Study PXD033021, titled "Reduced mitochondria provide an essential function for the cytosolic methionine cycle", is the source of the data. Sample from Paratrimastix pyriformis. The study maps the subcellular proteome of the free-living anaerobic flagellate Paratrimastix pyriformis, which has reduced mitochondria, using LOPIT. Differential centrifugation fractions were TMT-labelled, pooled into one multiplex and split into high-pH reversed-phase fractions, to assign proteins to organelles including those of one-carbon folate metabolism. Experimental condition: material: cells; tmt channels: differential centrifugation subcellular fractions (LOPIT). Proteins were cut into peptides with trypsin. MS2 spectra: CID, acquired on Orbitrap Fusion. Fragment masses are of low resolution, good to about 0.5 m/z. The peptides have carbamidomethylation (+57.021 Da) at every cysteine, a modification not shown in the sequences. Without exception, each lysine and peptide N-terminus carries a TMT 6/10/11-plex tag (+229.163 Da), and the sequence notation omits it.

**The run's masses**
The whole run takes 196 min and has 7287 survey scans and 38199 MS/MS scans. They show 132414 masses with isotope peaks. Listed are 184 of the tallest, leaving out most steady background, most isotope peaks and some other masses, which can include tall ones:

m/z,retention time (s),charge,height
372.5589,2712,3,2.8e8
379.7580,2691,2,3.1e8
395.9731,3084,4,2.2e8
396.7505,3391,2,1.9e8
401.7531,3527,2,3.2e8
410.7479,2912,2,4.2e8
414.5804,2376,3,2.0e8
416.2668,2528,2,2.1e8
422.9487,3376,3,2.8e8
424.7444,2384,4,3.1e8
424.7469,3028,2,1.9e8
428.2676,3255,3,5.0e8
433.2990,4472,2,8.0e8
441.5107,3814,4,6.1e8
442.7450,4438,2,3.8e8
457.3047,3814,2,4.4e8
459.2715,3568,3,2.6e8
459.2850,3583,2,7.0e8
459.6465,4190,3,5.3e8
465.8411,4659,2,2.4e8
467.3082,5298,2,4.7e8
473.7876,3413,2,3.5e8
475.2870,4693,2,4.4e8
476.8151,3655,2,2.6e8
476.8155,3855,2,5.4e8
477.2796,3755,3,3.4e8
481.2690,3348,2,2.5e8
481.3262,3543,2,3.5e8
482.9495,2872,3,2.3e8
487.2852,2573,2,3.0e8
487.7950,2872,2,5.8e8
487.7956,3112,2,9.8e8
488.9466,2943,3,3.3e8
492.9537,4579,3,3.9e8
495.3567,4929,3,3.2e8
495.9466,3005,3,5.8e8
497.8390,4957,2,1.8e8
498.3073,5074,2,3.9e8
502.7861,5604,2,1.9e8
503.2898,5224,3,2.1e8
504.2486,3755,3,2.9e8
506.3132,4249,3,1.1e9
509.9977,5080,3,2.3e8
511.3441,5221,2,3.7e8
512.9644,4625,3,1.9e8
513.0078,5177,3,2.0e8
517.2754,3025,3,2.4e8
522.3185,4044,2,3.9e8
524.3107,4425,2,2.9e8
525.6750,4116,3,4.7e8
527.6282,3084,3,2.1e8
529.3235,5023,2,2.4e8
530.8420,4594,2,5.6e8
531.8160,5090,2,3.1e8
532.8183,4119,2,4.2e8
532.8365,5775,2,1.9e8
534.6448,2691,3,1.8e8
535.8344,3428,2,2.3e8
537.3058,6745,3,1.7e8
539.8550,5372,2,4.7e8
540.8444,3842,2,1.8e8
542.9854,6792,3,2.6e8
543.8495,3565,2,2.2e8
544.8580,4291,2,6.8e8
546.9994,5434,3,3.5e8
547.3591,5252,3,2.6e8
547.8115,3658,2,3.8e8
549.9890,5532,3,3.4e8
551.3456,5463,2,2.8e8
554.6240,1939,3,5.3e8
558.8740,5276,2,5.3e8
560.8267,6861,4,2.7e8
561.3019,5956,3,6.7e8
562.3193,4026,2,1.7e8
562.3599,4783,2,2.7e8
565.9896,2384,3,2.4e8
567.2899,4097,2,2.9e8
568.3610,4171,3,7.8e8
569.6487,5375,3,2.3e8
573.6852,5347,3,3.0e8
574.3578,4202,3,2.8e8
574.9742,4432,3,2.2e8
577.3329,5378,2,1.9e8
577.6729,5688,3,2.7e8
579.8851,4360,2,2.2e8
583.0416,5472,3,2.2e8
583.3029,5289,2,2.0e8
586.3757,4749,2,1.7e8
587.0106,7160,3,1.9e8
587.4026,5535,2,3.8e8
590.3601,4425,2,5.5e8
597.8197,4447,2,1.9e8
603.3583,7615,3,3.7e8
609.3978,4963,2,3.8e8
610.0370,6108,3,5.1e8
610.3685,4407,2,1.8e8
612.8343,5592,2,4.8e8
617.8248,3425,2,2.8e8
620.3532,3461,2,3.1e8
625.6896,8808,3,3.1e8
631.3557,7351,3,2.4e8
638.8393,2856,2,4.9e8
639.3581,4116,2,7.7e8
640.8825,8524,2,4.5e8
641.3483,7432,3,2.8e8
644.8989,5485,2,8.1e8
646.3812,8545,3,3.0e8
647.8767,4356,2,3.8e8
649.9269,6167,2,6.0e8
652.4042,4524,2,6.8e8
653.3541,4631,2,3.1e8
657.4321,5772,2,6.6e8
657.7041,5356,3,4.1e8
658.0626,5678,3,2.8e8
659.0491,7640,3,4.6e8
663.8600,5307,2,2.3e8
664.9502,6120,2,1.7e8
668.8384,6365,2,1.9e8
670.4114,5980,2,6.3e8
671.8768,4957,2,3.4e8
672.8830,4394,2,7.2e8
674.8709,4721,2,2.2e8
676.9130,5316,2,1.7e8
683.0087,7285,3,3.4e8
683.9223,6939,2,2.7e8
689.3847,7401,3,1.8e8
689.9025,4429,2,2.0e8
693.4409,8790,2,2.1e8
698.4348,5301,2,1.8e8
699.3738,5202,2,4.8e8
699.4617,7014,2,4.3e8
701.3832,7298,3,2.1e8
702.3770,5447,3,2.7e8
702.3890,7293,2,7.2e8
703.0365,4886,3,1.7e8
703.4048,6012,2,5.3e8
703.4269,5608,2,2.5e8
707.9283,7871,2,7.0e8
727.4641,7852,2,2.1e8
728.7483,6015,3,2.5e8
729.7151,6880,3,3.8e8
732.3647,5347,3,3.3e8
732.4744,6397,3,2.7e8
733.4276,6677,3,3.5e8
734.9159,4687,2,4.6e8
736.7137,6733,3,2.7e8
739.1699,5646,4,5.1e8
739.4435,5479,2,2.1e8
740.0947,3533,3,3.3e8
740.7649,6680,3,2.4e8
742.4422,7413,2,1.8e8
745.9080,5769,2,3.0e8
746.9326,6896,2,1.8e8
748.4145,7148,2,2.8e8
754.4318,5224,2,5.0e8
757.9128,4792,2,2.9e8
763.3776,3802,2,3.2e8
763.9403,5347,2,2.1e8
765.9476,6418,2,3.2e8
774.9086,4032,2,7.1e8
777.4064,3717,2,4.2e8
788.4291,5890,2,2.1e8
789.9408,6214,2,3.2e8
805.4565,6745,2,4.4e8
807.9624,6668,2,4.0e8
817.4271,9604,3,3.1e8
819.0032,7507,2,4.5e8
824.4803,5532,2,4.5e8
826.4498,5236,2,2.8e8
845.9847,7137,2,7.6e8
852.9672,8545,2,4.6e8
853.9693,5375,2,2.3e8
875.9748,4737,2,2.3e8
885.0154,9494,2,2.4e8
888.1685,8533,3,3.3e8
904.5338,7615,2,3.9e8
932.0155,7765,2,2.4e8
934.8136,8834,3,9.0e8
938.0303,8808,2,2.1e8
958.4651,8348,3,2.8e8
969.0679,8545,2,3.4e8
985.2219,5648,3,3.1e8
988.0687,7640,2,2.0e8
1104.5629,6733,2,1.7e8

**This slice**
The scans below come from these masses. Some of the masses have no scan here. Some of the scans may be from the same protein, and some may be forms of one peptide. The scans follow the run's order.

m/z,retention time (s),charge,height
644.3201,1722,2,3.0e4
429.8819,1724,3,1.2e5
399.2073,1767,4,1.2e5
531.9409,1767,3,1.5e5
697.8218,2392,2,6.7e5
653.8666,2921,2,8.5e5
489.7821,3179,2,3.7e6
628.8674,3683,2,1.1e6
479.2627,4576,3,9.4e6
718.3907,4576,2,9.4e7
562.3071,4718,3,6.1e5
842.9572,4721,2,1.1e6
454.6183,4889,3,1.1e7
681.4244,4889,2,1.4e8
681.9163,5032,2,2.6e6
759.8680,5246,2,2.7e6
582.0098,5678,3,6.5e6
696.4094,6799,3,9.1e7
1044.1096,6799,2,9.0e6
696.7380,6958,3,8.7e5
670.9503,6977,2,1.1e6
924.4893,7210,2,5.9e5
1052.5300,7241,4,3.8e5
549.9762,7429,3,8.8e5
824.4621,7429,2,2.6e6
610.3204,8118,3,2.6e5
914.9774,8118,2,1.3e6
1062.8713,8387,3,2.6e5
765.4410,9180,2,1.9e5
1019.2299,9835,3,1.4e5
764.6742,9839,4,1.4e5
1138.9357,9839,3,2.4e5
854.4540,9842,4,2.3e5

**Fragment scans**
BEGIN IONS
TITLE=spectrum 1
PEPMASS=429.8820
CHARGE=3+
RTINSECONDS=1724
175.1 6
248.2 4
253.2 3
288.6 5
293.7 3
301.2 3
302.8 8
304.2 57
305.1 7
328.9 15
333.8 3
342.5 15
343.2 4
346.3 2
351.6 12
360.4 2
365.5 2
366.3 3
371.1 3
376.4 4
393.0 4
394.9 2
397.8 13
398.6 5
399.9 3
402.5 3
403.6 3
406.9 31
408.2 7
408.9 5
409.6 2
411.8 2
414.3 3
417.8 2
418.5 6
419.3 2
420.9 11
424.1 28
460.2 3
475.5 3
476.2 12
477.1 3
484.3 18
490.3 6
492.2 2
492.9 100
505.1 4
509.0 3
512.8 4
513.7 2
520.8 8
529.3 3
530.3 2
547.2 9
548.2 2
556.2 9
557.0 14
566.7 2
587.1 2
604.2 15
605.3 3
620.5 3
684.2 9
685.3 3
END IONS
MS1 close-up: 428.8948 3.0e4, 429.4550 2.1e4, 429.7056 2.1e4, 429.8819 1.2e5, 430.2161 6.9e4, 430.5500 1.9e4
Assignments: {"b7++": 492.9, "y2+": 304.2, "b5++": 406.9, "parent-H2O+++": 424.1, "y5+": 604.2, "b4++": 342.5, "b8++": 557.0, "b5-H2O++": 397.8, "y4+": 476.2, "b4+": 684.2, "b3+": 547.2, "y1+": 175.1, "b2+": 460.2, "b4+ isotope": 685.3, "y5+ isotope": 605.3, "a1+": 301.2, "y4+ isotope": 477.1, "y6++": 371.1, "b3+ isotope": 548.2}
Best candidate: VMSHQGDER
Match confidence: 99%
Protein: VID27 cytoplasmic protein (PAPYR_9434, A0ABQ8UDZ0)

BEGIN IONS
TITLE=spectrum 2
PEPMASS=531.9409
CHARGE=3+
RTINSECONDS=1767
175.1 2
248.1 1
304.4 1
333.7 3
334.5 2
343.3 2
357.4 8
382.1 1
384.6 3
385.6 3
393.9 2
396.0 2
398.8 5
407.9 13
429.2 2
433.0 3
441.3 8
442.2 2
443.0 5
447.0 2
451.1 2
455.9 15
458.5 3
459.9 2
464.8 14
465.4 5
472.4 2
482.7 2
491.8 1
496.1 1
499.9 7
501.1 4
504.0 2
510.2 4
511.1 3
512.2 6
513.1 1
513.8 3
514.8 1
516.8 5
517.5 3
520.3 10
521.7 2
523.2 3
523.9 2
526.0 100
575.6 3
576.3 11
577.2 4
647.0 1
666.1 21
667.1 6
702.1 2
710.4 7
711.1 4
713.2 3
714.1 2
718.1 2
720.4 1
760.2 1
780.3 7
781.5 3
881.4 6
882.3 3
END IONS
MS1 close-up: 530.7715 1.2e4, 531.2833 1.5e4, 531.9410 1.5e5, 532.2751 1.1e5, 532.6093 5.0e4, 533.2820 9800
Assignments: {"parent-H2O+++": 526.0, "y5+": 666.1, "b7-H2O++": 455.9, "b7++": 464.8, "b6++": 407.9, "b4+": 576.3, "b5++": 357.4, "b11++": 710.4, "y6+": 780.3, "y5+ isotope": 667.1, "y7+": 881.4, "b5+": 713.2, "y7+ isotope": 882.3, "y1+": 175.1, "b5+ isotope": 714.1}
Best candidate: AAGFHTNPQHER
Match confidence: 99%
Protein: Uncharacterized protein (PAPYR_221, A0ABQ8UV63)

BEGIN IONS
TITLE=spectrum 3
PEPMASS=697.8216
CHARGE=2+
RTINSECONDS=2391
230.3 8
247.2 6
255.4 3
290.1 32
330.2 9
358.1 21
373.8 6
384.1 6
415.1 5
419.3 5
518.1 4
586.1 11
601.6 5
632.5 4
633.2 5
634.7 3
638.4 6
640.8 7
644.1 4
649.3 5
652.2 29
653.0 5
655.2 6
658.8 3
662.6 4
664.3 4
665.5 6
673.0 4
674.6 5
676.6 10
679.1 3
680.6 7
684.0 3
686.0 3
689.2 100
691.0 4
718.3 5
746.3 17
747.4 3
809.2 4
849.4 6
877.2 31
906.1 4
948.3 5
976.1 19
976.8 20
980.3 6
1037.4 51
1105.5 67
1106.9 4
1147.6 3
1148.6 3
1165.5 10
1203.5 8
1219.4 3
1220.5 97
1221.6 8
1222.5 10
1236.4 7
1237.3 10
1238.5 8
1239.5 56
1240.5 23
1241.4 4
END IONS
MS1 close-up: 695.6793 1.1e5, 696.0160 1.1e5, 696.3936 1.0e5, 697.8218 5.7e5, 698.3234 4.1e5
Assignments: {"parent-H2O++": 689.2, "b9+": 1220.5, "b8+": 1105.5, "y9+": 1037.4, "y2+": 290.1, "b6+": 877.2, "b1+": 358.1, "b7+": 976.1, "b5+": 746.3, "b4+": 586.1, "a1+": 330.2, "b9-NH3+": 1203.5, "b9+ isotope": 1221.6, "a6+": 849.4, "y8+": 980.3, "y3+": 419.3, "y5+": 649.3, "b2+": 415.1, "a5+": 718.3, "y4+": 518.1, "y6+": 809.2, "b5+ isotope": 747.4}
Best candidate: QGGNCMVEDR
Match confidence: 99%
Protein: VID27 cytoplasmic protein (PAPYR_9434, A0ABQ8UDZ0)

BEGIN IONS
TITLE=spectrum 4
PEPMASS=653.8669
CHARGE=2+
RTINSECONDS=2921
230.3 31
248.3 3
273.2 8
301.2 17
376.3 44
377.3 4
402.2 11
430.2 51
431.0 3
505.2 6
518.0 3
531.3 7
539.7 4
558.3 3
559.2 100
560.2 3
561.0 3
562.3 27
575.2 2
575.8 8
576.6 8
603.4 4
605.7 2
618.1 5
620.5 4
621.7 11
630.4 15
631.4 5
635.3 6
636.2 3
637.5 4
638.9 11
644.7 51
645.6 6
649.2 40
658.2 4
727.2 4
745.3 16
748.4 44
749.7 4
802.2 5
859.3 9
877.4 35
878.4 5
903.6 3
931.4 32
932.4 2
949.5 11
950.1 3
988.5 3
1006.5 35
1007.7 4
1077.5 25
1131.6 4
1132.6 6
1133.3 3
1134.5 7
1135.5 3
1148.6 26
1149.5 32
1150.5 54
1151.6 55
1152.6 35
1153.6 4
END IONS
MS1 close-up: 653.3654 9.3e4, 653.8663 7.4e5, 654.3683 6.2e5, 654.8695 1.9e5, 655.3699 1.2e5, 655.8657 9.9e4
Assignments: {"b3+": 559.2, "b2+": 430.2, "parent-H2O++": 644.7, "y1+": 376.3, "y5+": 748.4, "y4+": 649.2, "y6+": 877.4, "y7+": 1006.5, "b7+": 931.4, "y3+": 562.3, "b1+": 301.2, "b5+": 745.3, "a4+": 630.4, "a2+": 402.2, "y6-H2O+": 859.3, "a1+": 273.2, "a3+": 531.3, "y2+": 505.2, "y6+ isotope": 878.4, "b6+": 802.2, "y1+ isotope": 377.3, "b5-H2O+": 727.2, "b4+": 658.2, "b3+ isotope": 560.2, "b2+ isotope": 431.0, "y7-H2O+": 988.5, "b7+ isotope": 932.4}
Best candidate: AEEVSGEK
Match confidence: 99%
Protein: 14-3-3 protein epsilon (PAPYR_2795, A0ABQ8UP39)

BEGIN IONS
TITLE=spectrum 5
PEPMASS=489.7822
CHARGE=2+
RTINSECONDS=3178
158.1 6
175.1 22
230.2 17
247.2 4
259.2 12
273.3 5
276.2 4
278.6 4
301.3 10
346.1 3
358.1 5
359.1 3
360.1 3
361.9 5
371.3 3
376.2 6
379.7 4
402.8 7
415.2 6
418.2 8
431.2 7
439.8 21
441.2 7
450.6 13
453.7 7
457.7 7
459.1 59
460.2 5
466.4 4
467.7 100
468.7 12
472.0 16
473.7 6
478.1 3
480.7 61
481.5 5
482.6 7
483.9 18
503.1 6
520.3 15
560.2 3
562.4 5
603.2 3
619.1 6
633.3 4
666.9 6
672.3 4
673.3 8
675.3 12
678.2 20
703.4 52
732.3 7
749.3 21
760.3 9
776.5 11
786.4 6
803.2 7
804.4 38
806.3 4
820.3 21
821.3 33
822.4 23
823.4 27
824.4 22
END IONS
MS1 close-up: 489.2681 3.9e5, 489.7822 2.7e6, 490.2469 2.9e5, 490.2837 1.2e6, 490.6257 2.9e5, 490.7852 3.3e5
Assignments: {"parent-H2O++": 480.7, "b3+": 459.1, "b5+": 703.4, "b6+": 804.4, "y1+": 175.1, "y6+": 678.2, "y4+": 520.3, "y2-NH3+": 259.2, "a6+": 776.5, "b1+": 301.3, "a3+": 431.2, "b3-H2O+": 441.2, "b6-H2O+": 786.4, "y1-NH3+": 158.1, "b3+ isotope": 460.2, "a1+": 273.3, "b2+": 358.1, "y2+": 276.2}
Best candidate: AGTPFTR
Match confidence: 95%
Protein: non-specific serine/threonine protein kinase (PAPYR_9450, A0ABQ8U8A2)

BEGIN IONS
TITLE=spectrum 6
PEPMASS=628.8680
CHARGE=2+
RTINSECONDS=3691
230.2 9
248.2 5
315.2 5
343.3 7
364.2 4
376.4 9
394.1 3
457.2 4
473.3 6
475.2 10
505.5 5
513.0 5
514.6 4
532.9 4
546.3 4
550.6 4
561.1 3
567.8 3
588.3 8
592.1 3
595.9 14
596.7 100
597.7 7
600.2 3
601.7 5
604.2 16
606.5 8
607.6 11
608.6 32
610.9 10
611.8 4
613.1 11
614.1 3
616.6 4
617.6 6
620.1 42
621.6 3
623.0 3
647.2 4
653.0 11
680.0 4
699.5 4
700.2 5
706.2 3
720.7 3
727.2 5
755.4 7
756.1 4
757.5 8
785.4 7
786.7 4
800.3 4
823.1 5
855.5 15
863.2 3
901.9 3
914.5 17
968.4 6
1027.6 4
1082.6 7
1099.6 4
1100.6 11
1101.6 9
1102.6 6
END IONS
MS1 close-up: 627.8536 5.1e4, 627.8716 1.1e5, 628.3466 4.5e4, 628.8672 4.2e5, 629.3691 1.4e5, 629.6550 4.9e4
Assignments: {"parent-H2O++": 620.1, "y8+": 914.5, "b6+": 855.5, "b8+": 1082.6, "b1+": 343.3}
Best candidate: INGNVQLNR
Match confidence: 90%
Protein: Inorganic polyphosphate/ATP-NAD kinase (PAPYR_2238, A0ABQ8UPW6)

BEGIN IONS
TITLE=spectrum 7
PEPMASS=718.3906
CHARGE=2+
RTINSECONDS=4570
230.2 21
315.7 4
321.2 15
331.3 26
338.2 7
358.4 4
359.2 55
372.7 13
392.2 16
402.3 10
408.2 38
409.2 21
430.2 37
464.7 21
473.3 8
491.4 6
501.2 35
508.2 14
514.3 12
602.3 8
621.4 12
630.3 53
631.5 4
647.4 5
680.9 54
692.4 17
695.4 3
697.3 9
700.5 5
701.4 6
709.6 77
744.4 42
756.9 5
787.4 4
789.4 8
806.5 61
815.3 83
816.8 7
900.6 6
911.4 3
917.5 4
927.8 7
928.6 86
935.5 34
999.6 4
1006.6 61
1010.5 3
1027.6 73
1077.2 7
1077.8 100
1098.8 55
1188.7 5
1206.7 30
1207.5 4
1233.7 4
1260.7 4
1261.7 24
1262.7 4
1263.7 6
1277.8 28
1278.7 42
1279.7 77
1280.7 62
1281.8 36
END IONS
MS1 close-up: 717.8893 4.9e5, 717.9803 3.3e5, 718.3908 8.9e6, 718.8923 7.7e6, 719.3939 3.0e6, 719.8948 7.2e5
Assignments: {"y10+": 1077.8, "b7+": 928.6, "b6+": 815.3, "parent-H2O++": 709.6, "b8+": 1027.6, "y7+": 806.5, "y9+": 1006.6, "b9+": 1098.8, "b1+": 359.2, "b4+": 630.3, "b5+": 744.4, "b2+": 430.2, "b3+": 501.2, "y8+": 935.5, "a1+": 331.3, "b10+": 1261.7, "y6+": 692.4, "y3-NH3+": 392.2, "y2-NH3+": 321.2, "y4+": 508.2, "y5+": 621.4, "a2+": 402.3, "a4+": 602.3, "a3+": 473.3, "y7-NH3+": 789.4, "y2+": 338.2, "a7+": 900.6, "y4-NH3+": 491.4, "a6+": 787.4, "a10+": 1233.7, "b10+ isotope": 1262.7, "a8+": 999.6, "y8-H2O+": 917.5, "b8-NH3+": 1010.5, "b7-NH3+": 911.4}
Best candidate: EAAENALVAYR
Match confidence: 99%
Protein: 14-3-3 protein epsilon (PAPYR_2795, A0ABQ8UP39)

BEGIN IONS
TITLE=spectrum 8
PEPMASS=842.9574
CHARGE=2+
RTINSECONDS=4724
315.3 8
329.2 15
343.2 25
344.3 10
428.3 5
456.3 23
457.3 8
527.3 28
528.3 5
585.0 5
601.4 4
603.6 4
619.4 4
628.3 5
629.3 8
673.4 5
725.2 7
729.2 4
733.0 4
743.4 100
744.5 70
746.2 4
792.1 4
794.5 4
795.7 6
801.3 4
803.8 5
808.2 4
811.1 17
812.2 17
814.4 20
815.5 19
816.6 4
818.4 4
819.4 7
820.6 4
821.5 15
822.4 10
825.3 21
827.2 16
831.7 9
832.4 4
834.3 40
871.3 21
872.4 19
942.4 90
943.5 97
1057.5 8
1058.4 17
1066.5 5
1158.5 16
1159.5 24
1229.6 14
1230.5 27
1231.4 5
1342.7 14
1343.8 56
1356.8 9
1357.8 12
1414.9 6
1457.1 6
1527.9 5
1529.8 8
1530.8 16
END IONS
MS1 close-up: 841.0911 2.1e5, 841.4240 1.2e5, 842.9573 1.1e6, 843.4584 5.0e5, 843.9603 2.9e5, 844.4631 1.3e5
Assignments: {"b5+": 743.4, "y10+": 942.4, "b3+": 527.3, "b1+": 343.2, "b2+": 456.3, "y9+": 871.3, "b6+": 814.4, "y12+": 1158.5, "y3+": 329.2, "y14+": 1342.7, "y13+": 1229.6, "a1+": 315.3, "b2+ isotope": 457.3, "y11+": 1057.5, "b4+": 628.3, "a2+": 428.3}
Best candidate: ILATDAPTAGSEGPR
Match confidence: 99%
Protein: Cleavage and polyadenylation specificity factor subunit 2 (PAPYR_8341, A0ABQ8UDB7)

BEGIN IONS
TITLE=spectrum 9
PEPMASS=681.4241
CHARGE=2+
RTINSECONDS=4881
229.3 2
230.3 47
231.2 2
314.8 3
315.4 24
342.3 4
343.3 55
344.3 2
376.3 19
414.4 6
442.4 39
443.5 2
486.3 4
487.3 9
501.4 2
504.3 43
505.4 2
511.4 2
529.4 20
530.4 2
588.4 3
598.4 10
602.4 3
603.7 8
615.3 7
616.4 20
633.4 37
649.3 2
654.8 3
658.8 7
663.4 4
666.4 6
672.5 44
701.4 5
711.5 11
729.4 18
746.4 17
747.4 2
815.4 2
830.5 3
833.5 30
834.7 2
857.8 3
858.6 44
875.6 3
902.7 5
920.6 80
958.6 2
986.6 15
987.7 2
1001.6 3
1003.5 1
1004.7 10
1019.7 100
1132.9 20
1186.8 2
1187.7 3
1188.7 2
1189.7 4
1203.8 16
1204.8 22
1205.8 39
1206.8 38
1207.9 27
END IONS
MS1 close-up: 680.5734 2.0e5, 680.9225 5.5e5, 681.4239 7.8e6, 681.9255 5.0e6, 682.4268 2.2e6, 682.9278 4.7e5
Assignments: {"y7+": 1019.7, "y6+": 920.6, "b1+": 343.3, "b6+": 858.6, "parent-H2O++": 672.5, "y2+": 504.3, "b2+": 442.4, "y3+": 633.4, "y5+": 833.5, "a1+": 315.4, "b4+": 616.4, "b3+": 529.4, "y1+": 376.3, "b5+ or y4-NH3+": 729.4, "y4+": 746.4, "b7+": 986.6, "b5-H2O+": 711.5, "b4-H2O+": 598.4, "y2-NH3+": 487.3, "y3-H2O+": 615.3, "a2+": 414.4, "a5+": 701.4, "y2-H2O+": 486.3, "a6+": 830.5, "y7-H2O+": 1001.6, "a4+": 588.4, "y2+ isotope": 505.4, "b3-H2O+": 511.4, "y5+ isotope": 834.7, "b2+ isotope": 443.5, "y5-H2O+": 815.4, "a3+": 501.4, "y4+ isotope": 747.4, "b3+ isotope": 530.4, "b7+ isotope": 987.7}
Best candidate: IVSSIEQK
Match confidence: 99%
Protein: 14-3-3 protein epsilon (PAPYR_2795, A0ABQ8UP39)

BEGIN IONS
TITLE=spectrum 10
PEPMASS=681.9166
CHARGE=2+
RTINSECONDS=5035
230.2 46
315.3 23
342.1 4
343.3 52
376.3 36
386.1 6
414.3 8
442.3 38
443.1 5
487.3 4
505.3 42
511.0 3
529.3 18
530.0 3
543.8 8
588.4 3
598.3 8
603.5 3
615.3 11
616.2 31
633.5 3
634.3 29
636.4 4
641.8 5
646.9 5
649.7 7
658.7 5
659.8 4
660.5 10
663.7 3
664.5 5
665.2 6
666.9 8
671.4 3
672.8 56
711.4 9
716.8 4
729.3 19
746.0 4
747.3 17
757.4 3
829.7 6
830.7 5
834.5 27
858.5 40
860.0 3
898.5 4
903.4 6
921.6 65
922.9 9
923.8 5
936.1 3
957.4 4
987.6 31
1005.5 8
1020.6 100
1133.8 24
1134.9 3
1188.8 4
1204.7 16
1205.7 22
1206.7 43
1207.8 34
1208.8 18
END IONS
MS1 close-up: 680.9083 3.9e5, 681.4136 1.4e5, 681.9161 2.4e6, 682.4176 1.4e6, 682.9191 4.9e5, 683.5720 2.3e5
Compared with scan 9, this peptide measures about 0.99 Da heavier. Shared peaks include scan 9's b1+, b2+, b3+, b4+, b6+ and y1+.
Assignments: {"y7+": 1020.6, "y6+": 921.6, "parent-H2O++": 672.8, "b1+": 343.3, "y2+": 505.3, "b6+": 858.5, "b2+": 442.3, "y1+": 376.3, "b7+": 987.6, "b4+": 616.2, "y3+": 634.3, "y5+": 834.5, "a1+": 315.3, "b5+ or y4-H2O+": 729.3, "b3+": 529.3, "y4+": 747.3, "b5-H2O+": 711.4, "a2+": 414.3, "b4-H2O+": 598.3, "y6-H2O+": 903.4, "b2+ isotope": 443.1, "y2-H2O+": 487.3, "a4+": 588.4}
Best candidate: IVSSIEQ(deam)K
Match confidence: 99%
Protein: 14-3-3 protein epsilon (PAPYR_2795, A0ABQ8UP39)

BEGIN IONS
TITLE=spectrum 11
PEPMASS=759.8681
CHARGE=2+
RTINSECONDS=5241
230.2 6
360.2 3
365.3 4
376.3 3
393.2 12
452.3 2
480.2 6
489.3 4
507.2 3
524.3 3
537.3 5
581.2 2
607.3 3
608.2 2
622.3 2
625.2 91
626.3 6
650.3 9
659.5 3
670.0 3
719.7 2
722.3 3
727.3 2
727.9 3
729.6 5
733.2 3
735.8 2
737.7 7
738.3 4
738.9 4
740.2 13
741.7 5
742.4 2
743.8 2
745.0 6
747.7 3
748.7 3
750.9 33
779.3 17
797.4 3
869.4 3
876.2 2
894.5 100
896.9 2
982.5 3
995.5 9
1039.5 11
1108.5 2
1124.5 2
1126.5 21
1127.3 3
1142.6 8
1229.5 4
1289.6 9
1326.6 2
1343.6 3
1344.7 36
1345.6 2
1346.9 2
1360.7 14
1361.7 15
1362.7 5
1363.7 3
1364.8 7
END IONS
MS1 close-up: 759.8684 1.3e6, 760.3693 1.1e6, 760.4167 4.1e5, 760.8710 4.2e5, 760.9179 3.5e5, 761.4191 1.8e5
Assignments: {"b6+": 894.5, "y5+": 625.2, "b10+": 1344.7, "parent-H2O++": 750.9, "y10+": 1126.5, "b5+": 779.3, "y6+": 740.2, "b1+": 393.2, "y9+": 1039.5, "b4+": 650.3, "b7+": 995.5, "b8+": 1142.6, "y5+ isotope": 626.3, "b2+": 480.2, "b3+": 537.3, "a1+": 365.3, "b9+": 1229.5, "y4+": 524.3, "y3-NH3+": 360.2, "y4-NH3+": 507.2, "y5-H2O+": 607.3, "y8+": 982.5, "y7+": 869.4, "y6-H2O+": 722.3, "b10-H2O+": 1326.6, "a4+": 622.3, "y10-H2O+": 1108.5, "a2+": 452.3, "b10+ isotope": 1345.6, "b8-H2O+": 1124.5}
Best candidate: YSGLEDTFSDR
Match confidence: 99%
Protein: Multidrug resistance-associated protein 9 (PAPYR_10081, A0ABQ8U9G3)

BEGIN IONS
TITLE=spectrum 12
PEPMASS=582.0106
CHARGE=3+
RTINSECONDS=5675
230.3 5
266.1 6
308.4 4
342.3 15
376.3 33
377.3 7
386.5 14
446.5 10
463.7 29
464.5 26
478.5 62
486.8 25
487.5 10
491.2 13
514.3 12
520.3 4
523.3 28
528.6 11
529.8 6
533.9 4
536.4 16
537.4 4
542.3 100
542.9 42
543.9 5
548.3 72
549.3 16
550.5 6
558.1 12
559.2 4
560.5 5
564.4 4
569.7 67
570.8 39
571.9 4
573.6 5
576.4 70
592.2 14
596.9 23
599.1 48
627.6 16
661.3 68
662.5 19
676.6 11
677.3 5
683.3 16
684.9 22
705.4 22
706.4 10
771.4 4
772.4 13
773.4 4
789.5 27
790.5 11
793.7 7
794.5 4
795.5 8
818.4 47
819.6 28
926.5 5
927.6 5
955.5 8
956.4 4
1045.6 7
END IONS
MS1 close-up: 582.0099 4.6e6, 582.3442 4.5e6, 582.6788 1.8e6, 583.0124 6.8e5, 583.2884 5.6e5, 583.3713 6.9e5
Assignments: {"b7++": 542.3, "y3+": 548.3, "y4+": 661.3, "b6++": 478.5, "b8++": 599.1, "b5+": 818.4, "y1+": 376.3, "y6++": 463.7, "b5+ isotope": 819.6, "y5+": 789.5, "b10++": 684.9, "b4+": 705.4, "y4+ isotope": 662.5, "b9++": 627.6, "y3+ isotope": 549.3, "b3+": 592.2, "y2+": 491.2, "y5-NH3+": 772.4, "y5+ isotope": 790.5, "b4+ isotope": 706.4, "b6+": 955.5, "y1+ isotope": 377.3, "y6+": 926.5, "y5-H2O+": 771.4, "b6+ isotope": 956.4, "a3+": 564.4, "y5-NH3+ isotope": 773.4, "y7++": 520.3}
Best candidate: AYQILHQLGDK
Match confidence: 99%
Protein: Uncharacterized protein (PAPYR_10268, A0ABQ8U6G0)

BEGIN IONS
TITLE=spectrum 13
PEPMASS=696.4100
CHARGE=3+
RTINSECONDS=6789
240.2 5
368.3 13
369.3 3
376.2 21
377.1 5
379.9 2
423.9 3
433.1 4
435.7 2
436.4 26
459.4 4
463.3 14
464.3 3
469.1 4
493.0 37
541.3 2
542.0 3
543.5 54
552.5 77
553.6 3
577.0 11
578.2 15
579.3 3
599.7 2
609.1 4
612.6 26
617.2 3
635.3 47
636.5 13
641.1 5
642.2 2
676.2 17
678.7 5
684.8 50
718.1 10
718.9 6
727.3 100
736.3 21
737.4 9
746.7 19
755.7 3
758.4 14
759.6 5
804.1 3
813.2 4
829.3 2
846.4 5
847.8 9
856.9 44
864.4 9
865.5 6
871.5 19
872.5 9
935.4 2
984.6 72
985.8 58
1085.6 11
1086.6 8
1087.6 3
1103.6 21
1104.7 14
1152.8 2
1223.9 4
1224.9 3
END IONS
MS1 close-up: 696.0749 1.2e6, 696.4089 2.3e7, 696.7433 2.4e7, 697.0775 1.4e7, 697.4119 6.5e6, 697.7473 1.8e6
Assignments: {"b12++": 727.3, "y9++": 552.5, "b7+": 984.6, "b3+ or y9-H2O++": 543.5, "y4+": 635.3, "b15++": 856.9, "b7++": 493.0, "b10++": 612.6, "b6++": 436.4, "y1+": 376.2, "y9+": 1103.6, "y5+": 736.3, "b13-H2O++": 746.7, "b6+": 871.5, "b11++": 676.2, "y3+": 578.2, "b5+": 758.4, "y2+": 463.3, "y9+ isotope": 1104.7, "y4+ isotope": 636.5, "b9++": 577.0, "b12-H2O++": 718.1, "b6+ isotope": 872.5, "y6+": 864.4, "y5+ isotope": 737.4, "y6+ isotope": 865.5, "b5+ isotope": 759.6, "y6-H2O+": 846.4, "y1+ isotope": 377.1, "b10+": 1223.9, "y10++": 609.1, "b14++": 813.2, "y3+ isotope": 579.3, "y4-H2O+": 617.2, "b10+ isotope": 1224.9, "y2+ isotope": 464.3, "b8++": 541.3, "y7+": 935.4, "b9+": 1152.8}
Best candidate: VLTTNLLPAAQTGDSK
Match confidence: 99%
Protein: 14-3-3 protein epsilon (PAPYR_2795, A0ABQ8UP39)

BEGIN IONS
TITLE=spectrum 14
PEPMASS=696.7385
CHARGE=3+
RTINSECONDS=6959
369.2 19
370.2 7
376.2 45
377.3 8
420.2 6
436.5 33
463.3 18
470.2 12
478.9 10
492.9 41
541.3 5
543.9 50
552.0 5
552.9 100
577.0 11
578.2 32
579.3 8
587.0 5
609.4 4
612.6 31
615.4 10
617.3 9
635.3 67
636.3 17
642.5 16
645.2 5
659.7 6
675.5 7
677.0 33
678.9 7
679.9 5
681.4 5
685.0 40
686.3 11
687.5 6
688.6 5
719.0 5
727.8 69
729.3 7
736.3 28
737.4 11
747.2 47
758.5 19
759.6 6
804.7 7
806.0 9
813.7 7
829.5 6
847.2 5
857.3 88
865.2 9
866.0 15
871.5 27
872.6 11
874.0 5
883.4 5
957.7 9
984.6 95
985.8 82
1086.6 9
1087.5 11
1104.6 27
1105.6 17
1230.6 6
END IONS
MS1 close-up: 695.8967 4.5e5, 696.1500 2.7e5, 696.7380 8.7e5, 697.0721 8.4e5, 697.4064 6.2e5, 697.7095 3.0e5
Compared with scan 13, this peptide measures about 0.99 Da heavier. Shared peaks include scan 13's b15++, y1+, y2+, y3+, y4+, y5+, y9++ and y10++.
Assignments: {"y9++": 552.9, "b7+": 984.6, "b15++": 857.3, "b12++": 727.8, "y4+": 635.3, "b13-H2O++": 747.2, "y1+": 376.2, "b7++": 492.9, "b11++": 677.0, "y3+": 578.2, "b10++": 612.6, "y5+": 736.3, "y9+": 1104.6, "b6+": 871.5, "b5+": 758.5, "y2+": 463.3, "y9+ isotope": 1105.6, "y4+ isotope": 636.3, "y9-NH3+": 1087.5, "b6+ isotope": 872.6, "b9++": 577.0, "y5+ isotope": 737.4, "y9-H2O+": 1086.6, "y4-H2O+": 617.3, "y3+ isotope": 579.3, "y1+ isotope": 377.3, "b5+ isotope": 759.6, "b8++": 541.3, "y10++": 609.4}
Best candidate: VLTTNLLPAAQ(deam)TGDSK
Match confidence: 90%
Protein: 14-3-3 protein epsilon (PAPYR_2795, A0ABQ8UP39)

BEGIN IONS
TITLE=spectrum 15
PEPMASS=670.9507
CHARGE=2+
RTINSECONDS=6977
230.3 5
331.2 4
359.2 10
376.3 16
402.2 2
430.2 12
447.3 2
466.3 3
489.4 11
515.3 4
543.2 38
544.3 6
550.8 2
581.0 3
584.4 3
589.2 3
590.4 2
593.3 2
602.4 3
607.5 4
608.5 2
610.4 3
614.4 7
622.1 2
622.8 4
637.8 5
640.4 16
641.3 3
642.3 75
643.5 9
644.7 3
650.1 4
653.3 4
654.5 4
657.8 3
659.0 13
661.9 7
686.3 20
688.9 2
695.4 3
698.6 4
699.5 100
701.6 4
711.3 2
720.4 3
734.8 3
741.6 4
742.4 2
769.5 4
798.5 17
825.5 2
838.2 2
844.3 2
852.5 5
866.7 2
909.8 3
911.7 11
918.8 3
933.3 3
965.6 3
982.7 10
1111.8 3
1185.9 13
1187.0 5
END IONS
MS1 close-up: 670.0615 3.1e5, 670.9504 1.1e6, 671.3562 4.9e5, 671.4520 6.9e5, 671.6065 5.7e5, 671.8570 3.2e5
Assignments: {"y4+": 699.5, "b4+": 642.3, "b3+": 543.2, "y5+": 798.5, "y1+": 376.3, "b2+": 430.2, "y6+": 911.7, "y2+": 489.4, "y7+": 982.7, "b1+": 359.2, "b4+ isotope": 643.5, "parent-H2O++": 661.9, "a4+": 614.4, "b3+ isotope": 544.3, "b6+": 852.5, "a3+": 515.3, "a1+": 331.2, "y3+": 602.4, "y3-H2O+": 584.4, "a2+": 402.2}
Best candidate: EALVPLLK
Match confidence: 99%
Protein: Elongator complex protein 3 (PAPYR_5093, A0ABQ8UII1)

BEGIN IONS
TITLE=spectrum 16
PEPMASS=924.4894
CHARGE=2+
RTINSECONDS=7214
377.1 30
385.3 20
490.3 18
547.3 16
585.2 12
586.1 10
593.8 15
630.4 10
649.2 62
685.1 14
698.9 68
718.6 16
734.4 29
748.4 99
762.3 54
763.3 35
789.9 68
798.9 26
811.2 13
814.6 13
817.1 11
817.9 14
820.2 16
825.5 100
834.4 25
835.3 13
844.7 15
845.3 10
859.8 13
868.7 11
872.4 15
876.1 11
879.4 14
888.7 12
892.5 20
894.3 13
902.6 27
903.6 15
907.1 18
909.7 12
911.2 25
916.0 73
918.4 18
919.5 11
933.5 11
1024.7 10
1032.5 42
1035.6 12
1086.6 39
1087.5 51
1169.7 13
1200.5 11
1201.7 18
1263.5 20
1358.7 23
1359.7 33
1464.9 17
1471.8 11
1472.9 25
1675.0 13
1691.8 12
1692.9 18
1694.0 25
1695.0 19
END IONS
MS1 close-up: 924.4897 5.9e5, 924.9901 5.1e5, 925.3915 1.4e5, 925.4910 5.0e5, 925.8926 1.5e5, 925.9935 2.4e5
Assignments: {"b5+": 762.3, "y9+": 1086.6, "b1+": 377.1, "a5+": 734.4, "a7+": 902.6, "y12+": 1358.7, "y3+": 385.3, "b2+": 490.3, "y7+": 918.4, "b3+": 547.3, "y10+": 1200.5, "y13+": 1471.8, "y7+ isotope": 919.5, "b4-H2O+": 630.4}
Best candidate: FLGTNPAPFCEPLR
Match confidence: 99%
Protein: Histone chaperone ASF1B (PAPYR_10883, A0ABQ8U7W6)

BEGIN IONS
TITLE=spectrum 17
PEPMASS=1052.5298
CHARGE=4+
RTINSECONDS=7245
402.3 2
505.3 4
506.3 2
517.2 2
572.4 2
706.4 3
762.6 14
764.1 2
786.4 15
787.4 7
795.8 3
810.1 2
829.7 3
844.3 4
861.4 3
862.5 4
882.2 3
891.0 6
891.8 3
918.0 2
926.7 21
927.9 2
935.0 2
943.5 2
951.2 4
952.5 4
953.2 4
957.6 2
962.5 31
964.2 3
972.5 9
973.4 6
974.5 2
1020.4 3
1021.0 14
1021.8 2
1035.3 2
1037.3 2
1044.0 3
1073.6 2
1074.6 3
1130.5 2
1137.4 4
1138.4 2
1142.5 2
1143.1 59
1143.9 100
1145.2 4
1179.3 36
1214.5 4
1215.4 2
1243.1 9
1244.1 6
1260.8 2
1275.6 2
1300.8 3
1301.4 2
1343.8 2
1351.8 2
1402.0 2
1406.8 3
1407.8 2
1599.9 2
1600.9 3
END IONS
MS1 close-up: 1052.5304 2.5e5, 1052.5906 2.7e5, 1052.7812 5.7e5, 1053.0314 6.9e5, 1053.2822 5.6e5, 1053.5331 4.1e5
Assignments: {"y18++": 1143.1, "b15++": 926.7, "b5+": 786.4, "y18+++": 762.6, "b6+": 972.5, "y21++": 1243.1, "b5+ isotope": 787.4, "b6+ isotope": 973.4, "y2+": 505.3, "b10+": 1406.8, "b8-H2O+": 1142.5, "b10+ isotope": 1407.8, "b3+": 572.4, "b7+": 1073.6, "b9+": 1275.6}
Best candidate: DNLTLWTSDMTTDGAAPAPQAAGEEKAEEVSGEK
Match confidence: 90%
Protein: 14-3-3 protein epsilon (PAPYR_2795, A0ABQ8UP39)

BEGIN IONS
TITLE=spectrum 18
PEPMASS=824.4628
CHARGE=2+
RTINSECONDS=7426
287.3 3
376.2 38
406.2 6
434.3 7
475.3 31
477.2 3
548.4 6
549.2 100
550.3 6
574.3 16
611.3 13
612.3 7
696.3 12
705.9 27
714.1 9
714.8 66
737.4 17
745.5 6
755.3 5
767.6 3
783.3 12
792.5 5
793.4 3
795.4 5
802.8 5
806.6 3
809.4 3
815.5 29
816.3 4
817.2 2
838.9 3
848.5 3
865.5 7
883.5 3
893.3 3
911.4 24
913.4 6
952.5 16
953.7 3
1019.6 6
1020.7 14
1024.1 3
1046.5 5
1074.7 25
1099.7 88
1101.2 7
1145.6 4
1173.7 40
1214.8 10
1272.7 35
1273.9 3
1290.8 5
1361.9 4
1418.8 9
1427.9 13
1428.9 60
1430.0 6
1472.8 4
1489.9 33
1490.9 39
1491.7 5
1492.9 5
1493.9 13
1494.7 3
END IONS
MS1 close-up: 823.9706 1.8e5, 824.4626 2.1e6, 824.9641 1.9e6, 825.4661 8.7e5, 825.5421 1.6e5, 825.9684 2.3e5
Assignments: {"b3+": 549.2, "y7+": 1099.7, "b8+": 1173.7, "y1+": 376.2, "b9+": 1272.7, "y2+": 475.3, "parent-H2O++": 815.5, "b6+": 911.4, "y4+": 737.4, "y3+": 574.3, "y6+": 952.5, "b5+": 783.3, "b4+": 696.3, "y8+": 1214.8, "b2+": 434.3, "y5+": 865.5, "a2+": 406.2, "a7+": 1046.5, "a5+": 755.3, "y9+": 1361.9, "a8+": 1145.6, "a6+": 883.5, "y5-NH3+": 848.5, "b1+": 287.3, "y6+ isotope": 953.7, "b9+ isotope": 1273.9}
Best candidate: GFDFSQYVVK
Match confidence: 99%
Protein: Multidrug resistance-associated protein 9 (PAPYR_10081, A0ABQ8U9G3)

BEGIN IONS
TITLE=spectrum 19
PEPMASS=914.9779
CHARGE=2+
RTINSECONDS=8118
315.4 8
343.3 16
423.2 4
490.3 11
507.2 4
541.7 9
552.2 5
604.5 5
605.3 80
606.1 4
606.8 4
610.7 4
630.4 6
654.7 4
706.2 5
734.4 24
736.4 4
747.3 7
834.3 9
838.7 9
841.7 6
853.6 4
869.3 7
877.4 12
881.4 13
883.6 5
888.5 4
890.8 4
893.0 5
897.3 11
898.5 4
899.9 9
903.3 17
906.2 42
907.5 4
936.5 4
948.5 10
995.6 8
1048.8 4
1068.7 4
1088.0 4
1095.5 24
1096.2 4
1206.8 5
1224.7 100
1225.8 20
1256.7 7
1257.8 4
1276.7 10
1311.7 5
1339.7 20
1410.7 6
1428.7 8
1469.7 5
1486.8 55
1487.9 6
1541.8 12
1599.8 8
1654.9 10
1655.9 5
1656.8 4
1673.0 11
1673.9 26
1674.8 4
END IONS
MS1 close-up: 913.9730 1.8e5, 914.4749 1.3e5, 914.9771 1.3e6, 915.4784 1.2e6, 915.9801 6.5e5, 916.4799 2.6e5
Assignments: {"y10+": 1224.7, "b3+": 605.3, "y12+": 1486.8, "parent-H2O++": 906.2, "b4+": 734.4, "y9+": 1095.5, "y10+ isotope": 1225.8, "y11+": 1339.7, "b1+": 343.3, "b5+": 881.4, "b11+": 1541.8, "b2+": 490.3, "y8+": 948.5, "b12+": 1654.9, "y7+": 834.3, "b6+": 995.6, "b10+": 1428.7, "a1+": 315.4, "y6+": 747.3, "y12+ isotope": 1487.9, "b10-H2O+": 1410.7, "b9-H2O+": 1311.7, "b12+ isotope": 1655.9, "y12-NH3+": 1469.7, "a5+": 853.6}
Best candidate: IFDEFNSCSVLLR
Match confidence: 99%
Protein: Adaptor protein complex 4 (AP-4) (PAPYR_6180, A0ABQ8UIF9)

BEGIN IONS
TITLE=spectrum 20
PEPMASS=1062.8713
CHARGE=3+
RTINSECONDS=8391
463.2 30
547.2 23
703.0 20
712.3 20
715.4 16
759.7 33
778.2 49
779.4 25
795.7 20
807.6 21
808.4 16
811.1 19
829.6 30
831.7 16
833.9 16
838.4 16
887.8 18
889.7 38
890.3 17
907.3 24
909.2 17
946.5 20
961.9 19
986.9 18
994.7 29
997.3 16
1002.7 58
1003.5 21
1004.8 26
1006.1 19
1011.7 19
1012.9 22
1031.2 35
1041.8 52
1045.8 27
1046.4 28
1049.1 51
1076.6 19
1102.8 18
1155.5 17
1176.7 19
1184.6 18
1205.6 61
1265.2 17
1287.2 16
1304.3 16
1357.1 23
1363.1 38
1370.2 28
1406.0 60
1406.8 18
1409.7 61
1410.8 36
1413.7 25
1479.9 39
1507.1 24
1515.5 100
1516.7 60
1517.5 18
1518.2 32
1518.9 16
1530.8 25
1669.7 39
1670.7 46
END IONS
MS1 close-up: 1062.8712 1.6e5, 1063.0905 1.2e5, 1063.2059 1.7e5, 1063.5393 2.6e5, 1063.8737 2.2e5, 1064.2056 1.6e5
Assignments: {"y11+": 1409.7, "b18++": 1205.6, "y23++": 1406.0, "b15++": 1002.7, "y6+": 778.2, "y13+ isotope": 1670.7, "y13+": 1669.7, "b13++": 889.7, "b20++": 1363.1, "y11+ isotope": 1410.8, "b11++": 759.7, "y4+": 463.2, "y6+ isotope": 779.4, "y7+": 907.3, "b23++": 1507.1, "b10++": 703.0, "b7-NH3+": 1076.6, "b5+": 838.4}
Best candidate: FVCTTVRPTLLPYPELYEWEGCAR
Match confidence: 99%
Protein: Dynein regulatory complex subunit 7 (PAPYR_1089, A0ABQ8UTJ0)

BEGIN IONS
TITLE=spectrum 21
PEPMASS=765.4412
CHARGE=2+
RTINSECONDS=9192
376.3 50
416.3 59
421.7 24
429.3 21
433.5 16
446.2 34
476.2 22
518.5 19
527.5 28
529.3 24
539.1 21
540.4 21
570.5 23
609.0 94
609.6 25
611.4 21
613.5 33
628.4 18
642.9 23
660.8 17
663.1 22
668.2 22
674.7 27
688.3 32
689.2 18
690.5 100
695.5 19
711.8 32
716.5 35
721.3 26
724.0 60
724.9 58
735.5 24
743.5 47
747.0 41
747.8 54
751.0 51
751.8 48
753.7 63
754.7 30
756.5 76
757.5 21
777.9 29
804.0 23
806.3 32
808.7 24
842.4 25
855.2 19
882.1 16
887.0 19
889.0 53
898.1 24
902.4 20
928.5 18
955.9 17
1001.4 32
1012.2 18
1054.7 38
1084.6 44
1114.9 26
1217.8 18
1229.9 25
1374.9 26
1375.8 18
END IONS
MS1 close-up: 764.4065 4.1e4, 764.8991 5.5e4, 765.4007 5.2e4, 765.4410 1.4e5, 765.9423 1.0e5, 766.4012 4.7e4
Assignments: {"parent-H2O++": 756.5, "b2+": 416.3, "b8+": 1084.6, "y4+": 446.2, "y6+": 688.3, "y9+": 1001.4, "b6+": 842.4, "b3+": 529.3, "y6+ isotope": 689.2}
Best candidate: ADLLEALEGTLR
Match confidence: 99%
Protein: CCR4-NOT transcription complex subunit 11 (PAPYR_1945, A0ABQ8UTI1)

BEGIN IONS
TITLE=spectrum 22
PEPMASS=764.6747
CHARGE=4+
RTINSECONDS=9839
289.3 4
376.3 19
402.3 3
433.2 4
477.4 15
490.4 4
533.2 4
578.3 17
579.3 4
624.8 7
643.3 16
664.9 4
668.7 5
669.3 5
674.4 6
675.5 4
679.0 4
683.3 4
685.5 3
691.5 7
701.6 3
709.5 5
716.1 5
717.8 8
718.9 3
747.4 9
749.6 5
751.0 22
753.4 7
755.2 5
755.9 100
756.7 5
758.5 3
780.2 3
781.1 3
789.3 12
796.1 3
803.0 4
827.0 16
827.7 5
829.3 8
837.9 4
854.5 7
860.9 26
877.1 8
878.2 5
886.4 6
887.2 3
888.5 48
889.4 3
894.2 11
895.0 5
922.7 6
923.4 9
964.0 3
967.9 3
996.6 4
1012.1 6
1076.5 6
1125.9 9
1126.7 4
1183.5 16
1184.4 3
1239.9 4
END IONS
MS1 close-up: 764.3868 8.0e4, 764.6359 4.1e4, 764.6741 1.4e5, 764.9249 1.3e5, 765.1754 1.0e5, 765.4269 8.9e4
Assignments: {"y6-NH3+": 888.5, "y1+": 376.3, "y3+": 578.3, "b20++ or y20++": 1183.5, "b10++": 643.3, "y2+": 477.4, "b19++": 1125.9, "y4+": 691.5, "b17++": 1012.1, "a1+": 289.3, "b21++": 1239.9, "y3+ isotope": 579.3, "b13++": 781.1, "y6-NH3+ isotope": 889.4}
Best candidate: SEEDLPTANVAGFLHIVQVDLTTK
Match confidence: 99%
Protein: Protein CLP1 homolog (PAPYR_3092, A0ABQ8UU00)

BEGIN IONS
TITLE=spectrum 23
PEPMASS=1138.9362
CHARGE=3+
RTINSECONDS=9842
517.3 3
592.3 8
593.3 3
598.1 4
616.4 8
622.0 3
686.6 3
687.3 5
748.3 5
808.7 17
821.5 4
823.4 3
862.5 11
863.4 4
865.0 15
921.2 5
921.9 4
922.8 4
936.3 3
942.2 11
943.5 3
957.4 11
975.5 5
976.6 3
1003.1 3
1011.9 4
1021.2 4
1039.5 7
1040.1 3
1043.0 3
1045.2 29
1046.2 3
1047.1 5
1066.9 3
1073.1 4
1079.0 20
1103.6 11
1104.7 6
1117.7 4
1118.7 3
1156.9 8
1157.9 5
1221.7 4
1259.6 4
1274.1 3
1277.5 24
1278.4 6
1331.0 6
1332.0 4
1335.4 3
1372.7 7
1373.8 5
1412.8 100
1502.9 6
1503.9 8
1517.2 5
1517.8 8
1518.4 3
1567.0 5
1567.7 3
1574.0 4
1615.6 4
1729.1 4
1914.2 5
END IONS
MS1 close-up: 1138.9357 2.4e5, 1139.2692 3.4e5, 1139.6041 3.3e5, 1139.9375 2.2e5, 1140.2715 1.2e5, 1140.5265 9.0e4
Assignments: {"b24++": 1277.5, "y20++": 1079.0, "b14++": 808.7, "b15++": 865.0, "y9+": 1103.6, "y7+": 862.5, "b17++ or y8-H2O+": 957.4, "y5+": 592.3, "b22++": 1156.9, "b4+": 616.4, "b12+": 1372.7, "y9+ isotope": 1104.7, "y12+": 1331.0, "y14+": 1502.9, "b12+ isotope": 1373.8, "b29++": 1567.0, "b5+": 687.3, "y8+": 975.5, "y6+": 748.3, "b11+": 1259.6, "b9+": 1117.7, "y7+ isotope": 863.4, "y15+": 1574.0, "y12+ isotope": 1332.0, "b15+": 1729.1, "b9+ isotope": 1118.7, "b3+": 517.3, "y5+ isotope": 593.3, "b19++": 1043.0}
Best candidate: DATVAGNCVAALNEILAGDGGIQINRPLVTY
Match confidence: 99%
Protein: Adaptor protein complex 4 (AP-4) (PAPYR_6180, A0ABQ8UIF9)

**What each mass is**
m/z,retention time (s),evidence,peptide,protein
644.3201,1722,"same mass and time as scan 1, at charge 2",VMSHQGDER,VID27 cytoplasmic protein (A0ABQ8UDZ0)
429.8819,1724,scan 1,VMSHQGDER,VID27 cytoplasmic protein (A0ABQ8UDZ0)
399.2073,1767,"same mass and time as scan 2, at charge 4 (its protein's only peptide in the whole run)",AAGFHTNPQHER,Uncharacterized protein (A0ABQ8UV63) (rests on one peptide)
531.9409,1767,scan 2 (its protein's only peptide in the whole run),AAGFHTNPQHER,Uncharacterized protein (A0ABQ8UV63) (rests on one peptide)
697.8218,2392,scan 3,QGGNCMVEDR,VID27 cytoplasmic protein (A0ABQ8UDZ0)
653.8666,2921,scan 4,AEEVSGEK,14-3-3 protein epsilon (A0ABQ8UP39)
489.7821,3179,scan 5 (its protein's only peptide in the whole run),AGTPFTR,non-specific serine/threonine protein kinase (A0ABQ8U8A2) (rests on one peptide)
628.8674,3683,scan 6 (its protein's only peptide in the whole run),INGNVQLNR,Inorganic polyphosphate/ATP-NAD kinase (A0ABQ8UPW6) (rests on one peptide)
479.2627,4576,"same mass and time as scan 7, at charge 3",EAAENALVAYR,14-3-3 protein epsilon (A0ABQ8UP39)
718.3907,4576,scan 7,EAAENALVAYR,14-3-3 protein epsilon (A0ABQ8UP39)
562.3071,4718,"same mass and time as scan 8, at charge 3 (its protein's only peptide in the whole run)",ILATDAPTAGSEGPR,Cleavage and polyadenylation specificity factor subunit 2 (A0ABQ8UDB7) (rests on one peptide)
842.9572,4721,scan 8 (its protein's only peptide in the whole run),ILATDAPTAGSEGPR,Cleavage and polyadenylation specificity factor subunit 2 (A0ABQ8UDB7) (rests on one peptide)
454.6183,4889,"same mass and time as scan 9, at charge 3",IVSSIEQK,14-3-3 protein epsilon (A0ABQ8UP39)
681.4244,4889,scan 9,IVSSIEQK,14-3-3 protein epsilon (A0ABQ8UP39)
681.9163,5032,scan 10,IVSSIEQ(deam)K,14-3-3 protein epsilon (A0ABQ8UP39)
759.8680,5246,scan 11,YSGLEDTFSDR,Multidrug resistance-associated protein 9 (A0ABQ8U9G3)
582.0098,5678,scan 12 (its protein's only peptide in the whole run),AYQILHQLGDK,Uncharacterized protein (A0ABQ8U6G0) (rests on one peptide)
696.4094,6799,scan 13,VLTTNLLPAAQTGDSK,14-3-3 protein epsilon (A0ABQ8UP39)
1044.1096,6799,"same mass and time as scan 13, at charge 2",VLTTNLLPAAQTGDSK,14-3-3 protein epsilon (A0ABQ8UP39)
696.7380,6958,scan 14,VLTTNLLPAAQ(deam)TGDSK,14-3-3 protein epsilon (A0ABQ8UP39)
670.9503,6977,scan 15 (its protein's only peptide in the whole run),EALVPLLK,Elongator complex protein 3 (A0ABQ8UII1) (rests on one peptide)
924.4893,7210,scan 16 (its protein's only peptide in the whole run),FLGTNPAPFCEPLR,Histone chaperone ASF1B (A0ABQ8U7W6) (rests on one peptide)
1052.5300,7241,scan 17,DNLTLWTSDMTTDGAAPAPQAAGEEKAEEVSGEK,14-3-3 protein epsilon (A0ABQ8UP39)
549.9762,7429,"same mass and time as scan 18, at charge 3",GFDFSQYVVK,Multidrug resistance-associated protein 9 (A0ABQ8U9G3)
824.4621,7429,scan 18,GFDFSQYVVK,Multidrug resistance-associated protein 9 (A0ABQ8U9G3)
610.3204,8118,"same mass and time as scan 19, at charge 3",IFDEFNSCSVLLR,Adaptor protein complex 4 (AP-4) (A0ABQ8UIF9)
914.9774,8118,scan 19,IFDEFNSCSVLLR,Adaptor protein complex 4 (AP-4) (A0ABQ8UIF9)
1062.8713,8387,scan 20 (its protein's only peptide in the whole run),FVCTTVRPTLLPYPELYEWEGCAR,Dynein regulatory complex subunit 7 (A0ABQ8UTJ0) (rests on one peptide)
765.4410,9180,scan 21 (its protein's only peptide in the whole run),ADLLEALEGTLR,CCR4-NOT transcription complex subunit 11 (A0ABQ8UTI1) (rests on one peptide)
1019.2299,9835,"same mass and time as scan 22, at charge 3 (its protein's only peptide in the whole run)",SEEDLPTANVAGFLHIVQVDLTTK,Protein CLP1 homolog (A0ABQ8UU00) (rests on one peptide)
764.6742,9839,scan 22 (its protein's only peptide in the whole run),SEEDLPTANVAGFLHIVQVDLTTK,Protein CLP1 homolog (A0ABQ8UU00) (rests on one peptide)
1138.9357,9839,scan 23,DATVAGNCVAALNEILAGDGGIQINRPLVTY,Adaptor protein complex 4 (AP-4) (A0ABQ8UIF9)
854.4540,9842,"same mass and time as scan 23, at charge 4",DATVAGNCVAALNEILAGDGGIQINRPLVTY,Adaptor protein complex 4 (AP-4) (A0ABQ8UIF9)

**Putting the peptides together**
- Scans 1 and 3: 2 peptides of VID27 cytoplasmic protein (PAPYR_9434, A0ABQ8UDZ0). These scans cover residues 715-723 and 792-801 of its 1078 residues.
- Scans 4, 7, 9, 10, 13, 14 and 17: 5 peptides of 14-3-3 protein epsilon (PAPYR_2795, A0ABQ8UP39). These scans cover residues 64-71, 105-120, 145-155 and 228-261 of its 266 residues.
- Scans 11 and 18: 2 peptides of Multidrug resistance-associated protein 9 (PAPYR_10081, A0ABQ8U9G3). These scans cover residues 97-107 and 651-660 of its 800 residues.
- Scans 19 and 23: 2 peptides of Adaptor protein complex 4 (AP-4) (PAPYR_6180, A0ABQ8UIF9). These scans cover residues 183-213 and 594-606 of its 799 residues.